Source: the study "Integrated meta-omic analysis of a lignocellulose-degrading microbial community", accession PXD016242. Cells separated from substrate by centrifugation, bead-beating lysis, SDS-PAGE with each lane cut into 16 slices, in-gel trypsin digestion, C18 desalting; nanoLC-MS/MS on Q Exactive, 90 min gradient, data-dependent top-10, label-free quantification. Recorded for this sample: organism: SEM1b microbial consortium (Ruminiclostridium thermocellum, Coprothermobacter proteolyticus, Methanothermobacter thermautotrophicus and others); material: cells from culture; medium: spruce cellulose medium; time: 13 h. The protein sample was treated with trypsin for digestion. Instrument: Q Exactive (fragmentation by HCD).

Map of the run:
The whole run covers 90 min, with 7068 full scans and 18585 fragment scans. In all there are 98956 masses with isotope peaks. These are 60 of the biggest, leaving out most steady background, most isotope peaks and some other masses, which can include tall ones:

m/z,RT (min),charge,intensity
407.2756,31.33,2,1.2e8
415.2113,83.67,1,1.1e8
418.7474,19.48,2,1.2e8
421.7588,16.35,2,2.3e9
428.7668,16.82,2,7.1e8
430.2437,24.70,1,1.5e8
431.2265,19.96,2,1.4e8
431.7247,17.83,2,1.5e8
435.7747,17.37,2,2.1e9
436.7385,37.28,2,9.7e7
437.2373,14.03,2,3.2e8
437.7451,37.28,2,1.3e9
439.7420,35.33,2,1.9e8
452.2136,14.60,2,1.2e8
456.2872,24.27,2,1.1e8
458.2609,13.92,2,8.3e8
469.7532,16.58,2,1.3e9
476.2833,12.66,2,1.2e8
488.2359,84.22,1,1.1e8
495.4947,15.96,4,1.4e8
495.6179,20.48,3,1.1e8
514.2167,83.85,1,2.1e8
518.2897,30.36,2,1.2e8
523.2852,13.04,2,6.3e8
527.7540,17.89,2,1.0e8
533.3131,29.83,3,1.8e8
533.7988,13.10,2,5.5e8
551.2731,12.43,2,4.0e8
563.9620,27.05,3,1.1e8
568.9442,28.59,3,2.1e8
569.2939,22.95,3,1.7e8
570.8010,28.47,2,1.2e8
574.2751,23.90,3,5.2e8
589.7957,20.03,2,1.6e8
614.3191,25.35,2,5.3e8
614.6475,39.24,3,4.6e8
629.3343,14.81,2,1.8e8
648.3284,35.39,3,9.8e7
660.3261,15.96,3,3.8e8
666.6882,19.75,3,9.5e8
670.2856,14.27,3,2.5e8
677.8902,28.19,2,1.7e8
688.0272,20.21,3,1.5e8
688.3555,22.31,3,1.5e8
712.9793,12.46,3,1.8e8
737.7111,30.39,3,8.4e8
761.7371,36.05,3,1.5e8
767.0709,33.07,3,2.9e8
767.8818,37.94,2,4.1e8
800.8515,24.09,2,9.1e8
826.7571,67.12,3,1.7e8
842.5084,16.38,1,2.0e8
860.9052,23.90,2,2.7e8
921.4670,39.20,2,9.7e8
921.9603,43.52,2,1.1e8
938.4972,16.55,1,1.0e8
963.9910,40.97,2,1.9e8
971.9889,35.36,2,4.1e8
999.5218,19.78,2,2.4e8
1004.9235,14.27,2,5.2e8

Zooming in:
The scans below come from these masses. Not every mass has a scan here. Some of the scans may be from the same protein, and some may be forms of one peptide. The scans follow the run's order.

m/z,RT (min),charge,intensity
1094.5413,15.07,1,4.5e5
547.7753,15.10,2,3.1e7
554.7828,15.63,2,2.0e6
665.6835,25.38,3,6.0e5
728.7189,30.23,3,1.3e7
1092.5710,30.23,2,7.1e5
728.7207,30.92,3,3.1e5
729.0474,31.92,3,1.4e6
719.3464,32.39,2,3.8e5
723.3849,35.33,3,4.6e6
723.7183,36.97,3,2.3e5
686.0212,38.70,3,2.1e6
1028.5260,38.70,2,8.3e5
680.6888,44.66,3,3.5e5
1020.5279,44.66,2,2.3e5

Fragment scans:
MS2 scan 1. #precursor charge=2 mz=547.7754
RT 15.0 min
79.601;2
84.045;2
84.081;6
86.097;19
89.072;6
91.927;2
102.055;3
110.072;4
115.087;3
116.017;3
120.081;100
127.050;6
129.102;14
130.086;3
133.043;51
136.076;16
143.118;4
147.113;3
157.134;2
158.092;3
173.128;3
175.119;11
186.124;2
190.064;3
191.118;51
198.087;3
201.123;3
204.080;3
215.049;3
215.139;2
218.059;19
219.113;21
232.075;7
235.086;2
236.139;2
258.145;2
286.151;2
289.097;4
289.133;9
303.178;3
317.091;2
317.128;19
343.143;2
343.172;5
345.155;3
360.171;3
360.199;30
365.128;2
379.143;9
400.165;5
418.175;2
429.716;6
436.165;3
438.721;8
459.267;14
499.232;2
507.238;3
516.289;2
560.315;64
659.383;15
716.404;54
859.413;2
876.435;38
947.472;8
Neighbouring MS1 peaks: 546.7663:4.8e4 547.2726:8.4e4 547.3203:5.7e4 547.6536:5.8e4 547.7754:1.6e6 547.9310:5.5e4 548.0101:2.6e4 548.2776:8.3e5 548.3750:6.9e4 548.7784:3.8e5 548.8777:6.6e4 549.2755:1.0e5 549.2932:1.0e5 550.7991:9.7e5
Annotated peaks: 175.119 (y1), 303.178 (y3), 360.199 (y4), 459.267 (y5), 560.315 (y6), 659.383 (y7), 716.404 (y8), 876.435 (y9), 438.721 (y9^2), 947.472 (y10), 219.113 (b2), 379.143 (b3), 436.165 (b4), 158.092 (y1-NH3), 286.151 (y3-NH3), 343.172 (y4-NH3), 859.413 (y9-NH3), 429.716 (y9-H2O^2), 191.118 (a2), 173.128 (VT-CO internal), 190.064 (C[+57.0215]G-CO internal), 201.123 (VT internal), 204.080 (AC[+57.0215]-CO internal), 218.059 (C[+57.0215]G internal), 232.075 (AC[+57.0215] internal), 258.145 (GVT internal), 289.097 (AC[+57.0215]G internal), 317.128 (C[+57.0215]GV internal), 418.175 (C[+57.0215]GVT internal), 120.081 (imm. F), 133.043 (imm. C(cam))
Candidates, best first:
* FAC[+57.0215]GVTVGGAR - 0.99
Source protein: NADPH-dependent FMN reductase (Cthe_0870, A3DDS5, Acetivibrio thermocellus)

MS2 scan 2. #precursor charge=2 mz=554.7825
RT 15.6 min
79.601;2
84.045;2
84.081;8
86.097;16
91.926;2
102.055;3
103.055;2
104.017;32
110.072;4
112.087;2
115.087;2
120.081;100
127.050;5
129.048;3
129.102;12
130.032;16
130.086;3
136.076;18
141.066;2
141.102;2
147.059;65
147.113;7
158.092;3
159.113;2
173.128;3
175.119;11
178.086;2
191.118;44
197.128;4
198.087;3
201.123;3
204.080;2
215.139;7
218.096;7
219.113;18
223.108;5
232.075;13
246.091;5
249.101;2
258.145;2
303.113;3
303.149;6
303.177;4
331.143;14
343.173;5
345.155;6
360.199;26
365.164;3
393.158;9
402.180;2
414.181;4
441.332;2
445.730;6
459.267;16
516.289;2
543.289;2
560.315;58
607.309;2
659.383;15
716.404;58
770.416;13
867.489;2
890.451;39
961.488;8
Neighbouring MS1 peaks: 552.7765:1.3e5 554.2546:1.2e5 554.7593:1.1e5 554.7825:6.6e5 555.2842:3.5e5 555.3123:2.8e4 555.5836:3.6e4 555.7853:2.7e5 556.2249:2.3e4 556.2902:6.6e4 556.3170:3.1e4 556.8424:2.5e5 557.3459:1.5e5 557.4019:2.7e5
Compared with scan 1, this peptide measures about 14.01 Da heavier. Recurring here: scan 1's b2, y1, y3, y4, y5, y6, y7 and y8. Shifted by that mass, divided by the ion's charge: scan 1's b3 to 393.158, y9 to 890.451, y9^2 to 445.730, y10 to 961.488.
Annotated peaks: 175.119 (y1), 303.177 (y3), 360.199 (y4), 459.267 (y5), 560.315 (y6), 659.383 (y7), 716.404 (y8), 890.451 (y9), 445.730 (y9^2), 961.488 (y10), 219.113 (b2), 393.158 (b3), 158.092 (y1-NH3), 343.173 (y4-NH3), 543.289 (y6-NH3), 191.118 (a2), 365.164 (a3), 173.128 (VT-CO internal), 201.123 (VT internal), 204.080 (C[+71.0371]G-CO internal), 218.096 (AC[+71.0371]-CO internal), 232.075 (C[+71.0371]G internal), 246.091 (AC[+71.0371] internal), 258.145 (GVT internal), 303.113 (AC[+71.0371]G internal), 331.143 (C[+71.0371]GV internal), 402.180 (AC[+71.0371]GV internal), 112.087 (imm. R-NH3), 120.081 (imm. F)
Candidates, best first:
* FAC[+71.0371]GVTVGGAR - 0.90
Source protein: NADPH-dependent FMN reductase (Cthe_0870, A3DDS5, Acetivibrio thermocellus)

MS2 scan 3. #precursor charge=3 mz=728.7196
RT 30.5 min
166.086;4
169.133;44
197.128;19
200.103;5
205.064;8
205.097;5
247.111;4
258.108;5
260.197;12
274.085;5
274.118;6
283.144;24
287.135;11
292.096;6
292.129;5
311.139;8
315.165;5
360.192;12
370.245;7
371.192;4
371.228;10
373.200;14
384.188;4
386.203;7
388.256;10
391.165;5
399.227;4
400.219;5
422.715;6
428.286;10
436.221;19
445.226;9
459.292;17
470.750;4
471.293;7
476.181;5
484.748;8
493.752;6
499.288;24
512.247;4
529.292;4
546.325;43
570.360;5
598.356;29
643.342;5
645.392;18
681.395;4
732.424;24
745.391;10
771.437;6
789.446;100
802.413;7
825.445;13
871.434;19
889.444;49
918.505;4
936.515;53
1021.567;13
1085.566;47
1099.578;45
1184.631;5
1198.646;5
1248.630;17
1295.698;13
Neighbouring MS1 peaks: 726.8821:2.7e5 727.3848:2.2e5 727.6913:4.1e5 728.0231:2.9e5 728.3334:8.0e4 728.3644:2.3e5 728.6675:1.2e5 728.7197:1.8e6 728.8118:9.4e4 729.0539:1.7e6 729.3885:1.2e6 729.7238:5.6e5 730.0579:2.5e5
Annotated peaks: 260.197 (y2), 388.256 (y3), 459.292 (y4), 546.325 (y5), 645.392 (y6), 732.424 (y7), 789.446 (y8), 936.515 (y9), 1099.578 (y10), 1198.646 (y11), 1295.698 (y12), 315.165 (b3), 386.203 (b4), 499.288 (b5), 598.356 (b6), 745.391 (b7), 373.200 (b7^2), 802.413 (b8), 889.444 (b9), 445.226 (b9^2), 493.752 (b10^2), 1085.566 (b11), 1248.630 (b12), 370.245 (y3-H2O), 371.228 (y3-NH3), 771.437 (y8-H2O), 918.505 (y9-H2O), 681.395 (b7-CH4SO), 825.445 (b9-CH4SO), 871.434 (b9-H2O), 436.221 (b9-H2O^2), 484.748 (b10-H2O^2), 1021.567 (b11-CH4SO), 1184.631 (b12-CH4SO), 471.293 (a5), 570.360 (a6), 169.133 (PV-CO internal), 197.128 (PV internal), 200.103 (AQ internal), 205.064 (M[+15.9949]G internal), 205.097 (FG internal), 247.111 (VM[+15.9949] internal), 258.108 (ADA internal), 274.085 (M[+15.9949]GS-H2O internal), 274.118 (FGS-H2O internal), 283.144 (YF-CO internal), 287.135 (SAQ internal), 292.096 (M[+15.9949]GS internal), 292.129 (FGS internal), 311.139 (YF internal), 360.192 (PVY internal), 371.192 (ADAI internal), 391.165 (VM[+15.9949]GS internal), 399.227 (DAIV internal), 400.219 (SAQL internal)
Candidates, best first:
* KADAIVM[+15.9949]GSPVYFGSVSAQLK - 0.99
Source protein: NADPH-dependent FMN reductase (Cthe_0870, A3DDS5, Acetivibrio thermocellus)

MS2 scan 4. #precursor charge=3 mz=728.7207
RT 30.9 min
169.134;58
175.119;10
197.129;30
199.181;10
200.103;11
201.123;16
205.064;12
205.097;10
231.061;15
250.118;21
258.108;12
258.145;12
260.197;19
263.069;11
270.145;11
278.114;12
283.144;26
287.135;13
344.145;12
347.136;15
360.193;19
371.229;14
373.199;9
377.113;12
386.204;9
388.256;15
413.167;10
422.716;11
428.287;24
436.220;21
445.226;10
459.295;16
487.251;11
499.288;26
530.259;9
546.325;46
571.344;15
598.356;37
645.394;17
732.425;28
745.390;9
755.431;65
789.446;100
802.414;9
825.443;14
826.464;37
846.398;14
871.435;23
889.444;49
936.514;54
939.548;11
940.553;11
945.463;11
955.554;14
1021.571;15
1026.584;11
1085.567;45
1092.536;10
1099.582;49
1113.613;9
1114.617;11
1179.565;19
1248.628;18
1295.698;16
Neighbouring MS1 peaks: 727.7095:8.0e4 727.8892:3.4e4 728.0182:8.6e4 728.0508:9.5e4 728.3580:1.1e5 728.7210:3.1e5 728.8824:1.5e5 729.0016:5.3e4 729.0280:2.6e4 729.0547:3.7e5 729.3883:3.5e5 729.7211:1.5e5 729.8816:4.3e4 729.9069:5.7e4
Same precursor as scan 3 and at about the same time. The peaks in common include that scan's y4, y5, y6, y7, y8, y9, y10 and y12.
Annotated peaks: 260.197 (y2), 388.256 (y3), 459.295 (y4), 546.325 (y5), 645.394 (y6), 732.425 (y7), 789.446 (y8), 936.514 (y9), 1099.582 (y10), 1295.698 (y12), 386.204 (b4), 499.288 (b5), 598.356 (b6), 745.390 (b7), 373.199 (b7^2), 802.414 (b8), 889.444 (b9), 445.226 (b9^2), 1085.567 (b11), 1248.628 (b12), 371.229 (y3-NH3), 825.443 (b9-CH4SO), 871.435 (b9-H2O), 436.220 (b9-H2O^2), 1021.571 (b11-CH4SO), 169.134 (PV-CO internal), 197.129 (PV internal), 200.103 (AQ internal), 205.064 (M[+15.9949]G internal), 205.097 (FG internal), 258.108 (ADA internal), 258.145 (VSA internal), 287.135 (SAQ internal), 360.193 (IVM[+15.9949] internal)
Candidates, best first:
* KADAIVM[+15.9949]GSPVYFGSVSAQLK - 0.99
Source protein: NADPH-dependent FMN reductase (Cthe_0870, A3DDS5, Acetivibrio thermocellus)

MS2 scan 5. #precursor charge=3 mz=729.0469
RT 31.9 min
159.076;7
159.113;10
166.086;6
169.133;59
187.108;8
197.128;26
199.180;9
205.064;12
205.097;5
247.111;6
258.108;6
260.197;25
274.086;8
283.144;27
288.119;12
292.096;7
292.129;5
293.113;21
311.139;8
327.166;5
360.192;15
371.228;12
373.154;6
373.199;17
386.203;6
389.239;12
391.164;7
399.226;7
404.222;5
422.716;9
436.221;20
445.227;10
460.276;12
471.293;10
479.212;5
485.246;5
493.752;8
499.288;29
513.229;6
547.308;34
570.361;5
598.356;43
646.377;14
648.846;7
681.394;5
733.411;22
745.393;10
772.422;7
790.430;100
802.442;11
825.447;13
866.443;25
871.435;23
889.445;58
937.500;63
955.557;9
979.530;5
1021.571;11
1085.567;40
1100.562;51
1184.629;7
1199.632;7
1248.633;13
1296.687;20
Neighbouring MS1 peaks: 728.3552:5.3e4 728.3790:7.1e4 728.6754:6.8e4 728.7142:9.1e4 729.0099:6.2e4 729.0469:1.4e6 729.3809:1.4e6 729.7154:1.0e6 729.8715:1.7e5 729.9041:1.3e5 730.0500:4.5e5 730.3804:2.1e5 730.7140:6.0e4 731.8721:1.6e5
Compared with scan 4, this peptide measures about 0.98 Da heavier. Shared peaks include that scan's b6, b7, b7^2, b9, b9^2, b11, b12 and y2. Moved by the same mass: scan 4's y3 to 389.239, y4 to 460.276, y5 to 547.308, y6 to 646.377, y7 to 733.411.
Annotated peaks: 260.197 (y2), 389.239 (y3), 460.276 (y4), 547.308 (y5), 646.377 (y6), 733.411 (y7), 790.430 (y8), 937.500 (y9), 1100.562 (y10), 1199.632 (y11), 1296.687 (y12), 648.846 (y12^2), 386.203 (b4), 499.288 (b5), 598.356 (b6), 745.393 (b7), 373.199 (b7^2), 889.445 (b9), 445.227 (b9^2), 493.752 (b10^2), 1085.567 (b11), 1248.633 (b12), 371.228 (y3-H2O), 772.422 (y8-H2O), 681.394 (b7-CH4SO), 825.447 (b9-CH4SO), 871.435 (b9-H2O), 436.221 (b9-H2O^2), 1021.571 (b11-CH4SO), 1184.629 (b12-CH4SO), 471.293 (a5), 570.361 (a6), 159.076 (SA internal), 159.113 (SV-CO internal), 169.133 (PV-CO internal), 187.108 (SV internal), 197.128 (PV internal), 205.064 (M[+15.9949]G internal), 205.097 (FG internal), 247.111 (VM[+15.9949] internal), 258.108 (ADA internal), 274.086 (M[+15.9949]GS-H2O internal), 283.144 (YF-CO internal), 288.119 (SAQ[+0.9840] internal), 292.096 (M[+15.9949]GS internal), 292.129 (FGS internal), 311.139 (YF internal), 360.192 (PVY internal), 391.164 (VM[+15.9949]GS internal), 399.226 (DAIV internal)
Candidates, best first:
* KADAIVM[+15.9949]GSPVYFGSVSAQ[+0.9840]LK - 0.99
Source protein: NADPH-dependent FMN reductase (Cthe_0870, A3DDS5, Acetivibrio thermocellus)

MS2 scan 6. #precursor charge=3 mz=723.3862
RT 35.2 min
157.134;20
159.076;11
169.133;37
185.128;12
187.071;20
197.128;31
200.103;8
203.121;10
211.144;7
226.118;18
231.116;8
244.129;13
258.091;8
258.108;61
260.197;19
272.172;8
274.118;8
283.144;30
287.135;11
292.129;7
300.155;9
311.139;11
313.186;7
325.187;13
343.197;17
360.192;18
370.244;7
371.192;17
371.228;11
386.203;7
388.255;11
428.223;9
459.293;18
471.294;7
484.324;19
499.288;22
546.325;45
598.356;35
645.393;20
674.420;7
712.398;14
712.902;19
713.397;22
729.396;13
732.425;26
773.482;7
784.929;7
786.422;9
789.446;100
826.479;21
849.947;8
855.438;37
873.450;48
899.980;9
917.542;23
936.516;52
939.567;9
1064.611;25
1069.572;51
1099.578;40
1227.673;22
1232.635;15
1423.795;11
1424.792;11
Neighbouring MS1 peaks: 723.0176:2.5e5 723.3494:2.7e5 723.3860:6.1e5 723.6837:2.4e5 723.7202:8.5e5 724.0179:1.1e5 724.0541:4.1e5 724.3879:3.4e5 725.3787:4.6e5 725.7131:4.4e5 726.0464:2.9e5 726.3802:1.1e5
Against scan 3, the neutral mass is about 16.00 Da lighter. Shared peaks include that scan's y3, y4, y5, y6, y7, y8, y9 and y10. Moved by the same mass: scan 3's b7 to 729.396, b8 to 786.422, b9 to 873.450, b11 to 1069.572, b12 to 1232.635.
Annotated peaks: 260.197 (y2), 388.255 (y3), 459.293 (y4), 546.325 (y5), 645.393 (y6), 732.425 (y7), 789.446 (y8), 936.516 (y9), 1099.578 (y10), 386.203 (b4), 499.288 (b5), 598.356 (b6), 729.396 (b7), 786.422 (b8), 873.450 (b9), 1069.572 (b11), 1232.635 (b12), 855.438 (b17^2), 370.244 (y3-H2O), 371.228 (y3-NH3), 428.223 (b9-H2O^2), 471.294 (a5), 157.134 (AI-CO internal), 159.076 (SA internal), 169.133 (PV-CO internal), 185.128 (AI internal), 187.071 (AD internal), 197.128 (PV internal), 200.103 (AQ internal), 203.121 (VM-CO internal), 226.118 (GSV-H2O internal), 231.116 (VM internal), 244.129 (GSV internal), 258.108 (ADA internal), 274.118 (FGS-H2O internal), 283.144 (YF-CO internal), 287.135 (SAQ internal), 292.129 (FGS internal), 300.155 (DAI internal), 311.139 (YF internal), 313.186 (AQL internal), 360.192 (PVY internal), 371.192 (ADAI internal)
Candidates, best first:
* KADAIVMGSPVYFGSVSAQLK - 0.99
Source protein: NADPH-dependent FMN reductase (Cthe_0870, A3DDS5, Acetivibrio thermocellus)

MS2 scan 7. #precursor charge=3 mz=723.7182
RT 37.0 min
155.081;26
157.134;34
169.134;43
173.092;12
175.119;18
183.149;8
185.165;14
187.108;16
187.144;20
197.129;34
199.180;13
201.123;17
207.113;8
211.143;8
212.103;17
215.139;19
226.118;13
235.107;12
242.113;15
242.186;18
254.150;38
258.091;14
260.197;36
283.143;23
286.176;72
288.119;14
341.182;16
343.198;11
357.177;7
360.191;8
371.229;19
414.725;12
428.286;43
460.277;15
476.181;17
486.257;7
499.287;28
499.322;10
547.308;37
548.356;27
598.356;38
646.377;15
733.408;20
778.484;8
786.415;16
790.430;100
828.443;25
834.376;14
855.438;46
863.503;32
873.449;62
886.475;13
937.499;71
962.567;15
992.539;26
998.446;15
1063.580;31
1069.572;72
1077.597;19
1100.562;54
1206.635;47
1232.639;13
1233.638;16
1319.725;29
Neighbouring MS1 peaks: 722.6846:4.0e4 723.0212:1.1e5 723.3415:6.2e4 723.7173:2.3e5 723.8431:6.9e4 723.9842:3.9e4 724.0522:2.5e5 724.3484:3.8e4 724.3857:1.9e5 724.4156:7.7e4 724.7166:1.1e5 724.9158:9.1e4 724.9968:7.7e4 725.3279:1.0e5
Relative to scan 6, this peptide measures about 1.00 Da heavier. Recurring here: that scan's b5, b6, b8, b9, b11, b12, b17^2 and y2. Moved by the same mass: that scan's y4 to 460.277, y5 to 547.308, y6 to 646.377, y7 to 733.408, y8 to 790.430.
Annotated peaks: 260.197 (y2), 460.277 (y4), 547.308 (y5), 646.377 (y6), 733.408 (y7), 790.430 (y8), 937.499 (y9), 1100.562 (y10), 499.287 (b5), 598.356 (b6), 786.415 (b8), 873.449 (b9), 1069.572 (b11), 1232.639 (b12), 855.438 (b17^2), 242.186 (y2-H2O), 371.229 (y3-H2O), 242.113 (GSP internal), 288.119 (SAQ[+0.9840] internal), 341.182 (GSPV internal), 360.191 (PVY internal), 1233.638 (b12 isotope)
Candidates, best first:
* KADAIVMGSPVYFGSVSAQ[+0.9840]LK - 0.95
Source protein: NADPH-dependent FMN reductase (Cthe_0870, A3DDS5, Acetivibrio thermocellus)

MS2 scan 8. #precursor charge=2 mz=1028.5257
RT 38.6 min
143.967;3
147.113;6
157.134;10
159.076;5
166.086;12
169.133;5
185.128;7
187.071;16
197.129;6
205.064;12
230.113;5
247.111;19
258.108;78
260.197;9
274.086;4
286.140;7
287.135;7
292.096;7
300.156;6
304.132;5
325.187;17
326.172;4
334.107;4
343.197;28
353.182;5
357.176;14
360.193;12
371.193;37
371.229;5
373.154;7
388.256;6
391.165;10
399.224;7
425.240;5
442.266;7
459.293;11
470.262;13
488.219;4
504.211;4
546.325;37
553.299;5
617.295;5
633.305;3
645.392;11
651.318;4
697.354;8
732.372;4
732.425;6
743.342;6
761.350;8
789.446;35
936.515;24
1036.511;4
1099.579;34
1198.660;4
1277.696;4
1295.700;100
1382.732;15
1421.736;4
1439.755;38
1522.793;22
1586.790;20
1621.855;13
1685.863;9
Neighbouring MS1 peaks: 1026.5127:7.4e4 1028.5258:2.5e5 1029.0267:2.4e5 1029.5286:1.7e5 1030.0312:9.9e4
Against scan 3, the neutral mass is about 128.10 Da lighter. Recurring here: that scan's y4, y5, y6, y7, y8, y9, y10 and y12. Shifted by that mass: that scan's b3 to 187.071 (b2 here), b4 to 258.108 (b3 here), b5 to 371.193 (b4 here), b6 to 470.262 (b5 here), b7 to 617.295 (b6 here).
Annotated peaks: 147.113 (y1), 260.197 (y2), 388.256 (y3), 459.293 (y4), 546.325 (y5), 645.392 (y6), 732.425 (y7), 789.446 (y8), 936.515 (y9), 1099.579 (y10), 1295.700 (y12), 1382.732 (y13), 1439.755 (y14), 1586.790 (y15), 1685.863 (y16), 187.071 (b2), 258.108 (b3), 371.193 (b4), 470.262 (b5), 617.295 (b6), 761.350 (b8), 371.229 (y3-NH3), 442.266 (y4-NH3), 1277.696 (y12-H2O), 1421.736 (y14-H2O), 1522.793 (y15-CH4SO), 1621.855 (y16-CH4SO), 353.182 (b4-H2O), 553.299 (b6-CH4SO), 697.354 (b8-CH4SO), 743.342 (b8-H2O), 159.076 (a2), 230.113 (a3), 343.197 (a4), 157.134 (AI-CO internal), 169.133 (PV-CO internal), 185.128 (AI internal), 197.129 (PV internal), 205.064 (M[+15.9949]G internal), 247.111 (VM[+15.9949] internal), 274.086 (M[+15.9949]GS-H2O internal), 287.135 (SAQ internal), 292.096 (M[+15.9949]GS internal), 300.156 (DAI internal), 304.132 (VM[+15.9949]G internal), 360.193 (IVM[+15.9949] internal), 391.165 (VM[+15.9949]GS internal), 399.224 (DAIV internal), 651.318 (PVYFGS internal)
Candidates, best first:
* ADAIVM[+15.9949]GSPVYFGSVSAQLK - 0.99
Source protein: NADPH-dependent FMN reductase (Cthe_0870, A3DDS5, Acetivibrio thermocellus)

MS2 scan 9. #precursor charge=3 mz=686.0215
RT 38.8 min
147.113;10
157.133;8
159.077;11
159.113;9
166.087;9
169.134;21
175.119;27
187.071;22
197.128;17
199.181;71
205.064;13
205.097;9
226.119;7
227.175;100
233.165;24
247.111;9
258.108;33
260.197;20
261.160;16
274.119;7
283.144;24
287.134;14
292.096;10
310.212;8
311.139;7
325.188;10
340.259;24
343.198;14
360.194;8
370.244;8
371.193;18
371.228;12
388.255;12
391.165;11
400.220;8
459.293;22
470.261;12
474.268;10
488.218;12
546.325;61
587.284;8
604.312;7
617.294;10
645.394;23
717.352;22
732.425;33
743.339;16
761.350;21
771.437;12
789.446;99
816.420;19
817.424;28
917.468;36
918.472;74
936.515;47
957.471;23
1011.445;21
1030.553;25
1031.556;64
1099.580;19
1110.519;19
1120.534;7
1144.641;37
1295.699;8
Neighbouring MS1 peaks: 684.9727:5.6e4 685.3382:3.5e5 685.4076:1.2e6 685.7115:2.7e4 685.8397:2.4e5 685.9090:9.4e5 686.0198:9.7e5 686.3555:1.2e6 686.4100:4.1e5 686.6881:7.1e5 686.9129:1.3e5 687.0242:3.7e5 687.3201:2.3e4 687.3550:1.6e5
The same neutral mass as scan 8, in a different charge state and at about the same time. Shared peaks include scan 8's y4, y5, y6, y7, y8, y9, y10 and y12.
Annotated peaks: 147.113 (y1), 260.197 (y2), 388.255 (y3), 459.293 (y4), 546.325 (y5), 645.394 (y6), 732.425 (y7), 789.446 (y8), 936.515 (y9), 1099.580 (y10), 1295.699 (y12), 187.071 (b2), 258.108 (b3), 371.193 (b4), 470.261 (b5), 617.294 (b6), 761.350 (b8), 957.471 (b10), 1120.534 (b11), 370.244 (y3-H2O), 371.228 (y3-NH3), 771.437 (y8-H2O), 743.339 (b8-H2O), 159.077 (a2), 343.198 (a4), 287.134 (SAQ internal), 292.096 (M[+15.9949]GS internal), 360.194 (IVM[+15.9949] internal), 391.165 (VM[+15.9949]GS internal), 400.220 (SAQL internal)
Candidates, best first:
* ADAIVM[+15.9949]GSPVYFGSVSAQLK - 0.99
Source protein: NADPH-dependent FMN reductase (Cthe_0870, A3DDS5, Acetivibrio thermocellus)

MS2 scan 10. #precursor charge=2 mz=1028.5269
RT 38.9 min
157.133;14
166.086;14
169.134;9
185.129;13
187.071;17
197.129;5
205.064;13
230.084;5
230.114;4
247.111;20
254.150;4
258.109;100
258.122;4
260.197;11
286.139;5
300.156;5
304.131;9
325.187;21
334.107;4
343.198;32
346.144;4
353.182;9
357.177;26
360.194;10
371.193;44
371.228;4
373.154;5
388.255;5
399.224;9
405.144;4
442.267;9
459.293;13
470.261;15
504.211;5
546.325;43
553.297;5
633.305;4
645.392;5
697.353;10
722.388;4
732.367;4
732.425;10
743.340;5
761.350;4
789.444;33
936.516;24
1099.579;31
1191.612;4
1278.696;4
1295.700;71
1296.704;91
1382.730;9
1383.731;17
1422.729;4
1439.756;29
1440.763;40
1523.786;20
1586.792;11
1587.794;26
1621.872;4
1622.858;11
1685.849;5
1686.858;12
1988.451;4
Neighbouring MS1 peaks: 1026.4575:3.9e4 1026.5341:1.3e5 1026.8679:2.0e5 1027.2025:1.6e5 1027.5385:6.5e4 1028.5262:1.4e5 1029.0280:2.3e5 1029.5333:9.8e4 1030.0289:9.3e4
The same precursor as scan 8 and at about the same time. The peaks in common include that scan's y8, y9, y10, y12, y13, y14, y15 and y16.
Annotated peaks: 260.197 (y2), 388.255 (y3), 459.293 (y4), 546.325 (y5), 645.392 (y6), 732.425 (y7), 789.444 (y8), 936.516 (y9), 1099.579 (y10), 1295.700 (y12), 1382.730 (y13), 1439.756 (y14), 1586.792 (y15), 1685.849 (y16), 187.071 (b2), 258.109 (b3), 371.193 (b4), 470.261 (b5), 761.350 (b8), 371.228 (y3-NH3), 442.267 (y4-NH3), 1422.729 (y14-NH3), 353.182 (b4-H2O), 553.297 (b6-CH4SO), 697.353 (b8-CH4SO), 743.340 (b8-H2O), 230.114 (a3), 343.198 (a4), 157.133 (AI-CO internal), 169.134 (PV-CO internal), 185.129 (AI internal), 197.129 (PV internal), 205.064 (M[+15.9949]G internal), 247.111 (VM[+15.9949] internal), 300.156 (DAI internal), 304.131 (VM[+15.9949]G internal), 360.194 (IVM[+15.9949] internal), 399.224 (DAIV internal), 1296.704 (y12 isotope), 1440.763 (y14 isotope)
Candidates, best first:
* ADAIVM[+15.9949]GSPVYFGSVSAQLK - 0.99
Source protein: NADPH-dependent FMN reductase (Cthe_0870, A3DDS5, Acetivibrio thermocellus)

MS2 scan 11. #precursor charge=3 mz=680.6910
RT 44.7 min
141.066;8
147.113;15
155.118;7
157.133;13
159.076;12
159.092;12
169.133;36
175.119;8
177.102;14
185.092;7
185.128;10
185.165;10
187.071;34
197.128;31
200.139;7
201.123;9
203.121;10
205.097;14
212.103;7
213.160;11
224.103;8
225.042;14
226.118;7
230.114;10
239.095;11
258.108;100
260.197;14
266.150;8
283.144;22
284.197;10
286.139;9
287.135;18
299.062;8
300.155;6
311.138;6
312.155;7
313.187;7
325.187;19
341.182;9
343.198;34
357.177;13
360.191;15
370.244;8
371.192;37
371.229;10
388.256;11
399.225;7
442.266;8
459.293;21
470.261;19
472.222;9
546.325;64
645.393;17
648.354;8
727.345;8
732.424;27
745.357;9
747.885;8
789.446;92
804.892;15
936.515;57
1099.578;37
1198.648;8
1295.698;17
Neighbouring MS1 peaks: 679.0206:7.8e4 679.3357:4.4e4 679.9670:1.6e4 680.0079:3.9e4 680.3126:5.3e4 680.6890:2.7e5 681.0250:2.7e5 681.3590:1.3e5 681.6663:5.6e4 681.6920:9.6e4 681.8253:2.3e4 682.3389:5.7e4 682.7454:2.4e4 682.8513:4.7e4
Compared with scan 8, the neutral mass is about 15.99 Da lighter. Shared peaks include that scan's y4, y5, y6, y7, y8, y9, y10 and y12. Shifted by that mass: that scan's b8 to 745.357.
Annotated peaks: 147.113 (y1), 260.197 (y2), 388.256 (y3), 459.293 (y4), 546.325 (y5), 645.393 (y6), 732.424 (y7), 789.446 (y8), 936.515 (y9), 1099.578 (y10), 1198.648 (y11), 1295.698 (y12), 648.354 (y12^2), 187.071 (b2), 258.108 (b3), 371.192 (b4), 470.261 (b5), 745.357 (b8), 370.244 (y3-H2O), 371.229 (y3-NH3), 442.266 (y4-NH3), 727.345 (b8-H2O), 159.076 (a2), 230.114 (a3), 343.198 (a4), 157.133 (AI-CO internal), 169.133 (PV-CO internal), 177.102 (FG-CO internal), 185.092 (SP internal), 185.128 (AI internal), 185.165 (IV-CO internal), 197.128 (PV internal), 205.097 (FG internal), 213.160 (IV internal), 283.144 (YF-CO internal), 284.197 (AIV internal), 287.135 (SAQ internal), 300.155 (DAI internal), 311.138 (YF internal), 313.187 (AQL internal), 341.182 (GSPV internal), 360.191 (PVY internal), 399.225 (DAIV internal)
Candidates, best first:
* ADAIVMGSPVYFGSVSAQLK - 0.99
Source protein: NADPH-dependent FMN reductase (Cthe_0870, A3DDS5, Acetivibrio thermocellus)

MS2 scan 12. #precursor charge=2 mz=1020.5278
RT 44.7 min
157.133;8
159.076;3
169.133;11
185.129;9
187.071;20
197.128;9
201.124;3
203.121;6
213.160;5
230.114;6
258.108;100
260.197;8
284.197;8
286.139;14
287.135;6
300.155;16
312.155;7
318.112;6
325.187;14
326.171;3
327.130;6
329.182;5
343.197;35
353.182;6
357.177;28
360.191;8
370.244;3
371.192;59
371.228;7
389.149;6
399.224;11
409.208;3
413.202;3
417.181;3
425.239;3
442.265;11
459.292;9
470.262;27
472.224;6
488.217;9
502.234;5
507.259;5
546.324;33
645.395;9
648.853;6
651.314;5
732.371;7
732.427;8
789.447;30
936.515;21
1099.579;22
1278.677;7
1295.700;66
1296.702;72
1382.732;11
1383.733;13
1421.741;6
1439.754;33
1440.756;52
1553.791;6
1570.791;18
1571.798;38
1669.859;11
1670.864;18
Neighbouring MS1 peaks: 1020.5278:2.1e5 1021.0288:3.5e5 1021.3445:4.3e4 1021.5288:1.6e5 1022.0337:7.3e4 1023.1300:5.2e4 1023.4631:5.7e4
Same neutral mass as scan 11, in a different charge state and at about the same time. Shared peaks include scan 11's y4, y5, y6, y7, y8, y9, y10 and y12.
Annotated peaks: 260.197 (y2), 459.292 (y4), 546.324 (y5), 645.395 (y6), 732.427 (y7), 789.447 (y8), 936.515 (y9), 1099.579 (y10), 1295.700 (y12), 1382.732 (y13), 1439.754 (y14), 1570.791 (y15), 1669.859 (y16), 187.071 (b2), 258.108 (b3), 371.192 (b4), 470.262 (b5), 370.244 (y3-H2O), 371.228 (y3-NH3), 442.265 (y4-NH3), 1278.677 (y12-NH3), 1421.741 (y14-H2O), 353.182 (b4-H2O), 159.076 (a2), 230.114 (a3), 343.197 (a4), 157.133 (AI-CO internal), 169.133 (PV-CO internal), 185.129 (AI internal), 197.128 (PV internal), 213.160 (IV internal), 284.197 (AIV internal), 287.135 (SAQ internal), 300.155 (DAI internal), 360.191 (PVY internal), 399.224 (DAIV internal), 507.259 (PVYF internal), 651.314 (PVYFGS internal), 1296.702 (y12 isotope), 1383.733 (y13 isotope), 1440.756 (y14 isotope), 1670.864 (y16 isotope)
Candidates, best first:
* ADAIVMGSPVYFGSVSAQLK - 0.99
Source protein: NADPH-dependent FMN reductase (Cthe_0870, A3DDS5, Acetivibrio thermocellus)

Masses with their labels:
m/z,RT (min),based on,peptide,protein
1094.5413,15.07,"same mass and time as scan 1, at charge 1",FAC[+57.0215]GVTVGGAR,NADPH-dependent FMN reductase (A3DDS5)
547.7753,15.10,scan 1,FAC[+57.0215]GVTVGGAR,NADPH-dependent FMN reductase (A3DDS5)
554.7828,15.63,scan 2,FAC[+71.0371]GVTVGGAR,NADPH-dependent FMN reductase (A3DDS5)
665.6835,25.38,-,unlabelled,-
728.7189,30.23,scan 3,KADAIVM[+15.9949]GSPVYFGSVSAQLK,NADPH-dependent FMN reductase (A3DDS5)
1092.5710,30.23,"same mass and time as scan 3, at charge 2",KADAIVM[+15.9949]GSPVYFGSVSAQLK,NADPH-dependent FMN reductase (A3DDS5)
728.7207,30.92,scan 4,KADAIVM[+15.9949]GSPVYFGSVSAQLK,NADPH-dependent FMN reductase (A3DDS5)
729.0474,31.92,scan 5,KADAIVM[+15.9949]GSPVYFGSVSAQ[+0.9840]LK,NADPH-dependent FMN reductase (A3DDS5)
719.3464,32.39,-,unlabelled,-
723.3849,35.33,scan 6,KADAIVMGSPVYFGSVSAQLK,NADPH-dependent FMN reductase (A3DDS5)
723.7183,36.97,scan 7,KADAIVMGSPVYFGSVSAQ[+0.9840]LK,NADPH-dependent FMN reductase (A3DDS5)
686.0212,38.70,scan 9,ADAIVM[+15.9949]GSPVYFGSVSAQLK,NADPH-dependent FMN reductase (A3DDS5)
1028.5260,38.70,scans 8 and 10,ADAIVM[+15.9949]GSPVYFGSVSAQLK,NADPH-dependent FMN reductase (A3DDS5)
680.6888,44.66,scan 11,ADAIVMGSPVYFGSVSAQLK,NADPH-dependent FMN reductase (A3DDS5)
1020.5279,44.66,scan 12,ADAIVMGSPVYFGSVSAQLK,NADPH-dependent FMN reductase (A3DDS5)

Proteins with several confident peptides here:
- Scans 1, 2, 3, 4, 5, 6, 7, 8, 9, 10, 11 and 12: 3 peptides of NADPH-dependent FMN reductase (Cthe_0870, A3DDS5, Acetivibrio thermocellus). These scans cover residues 77-97 and 116-126 of its 195 residues.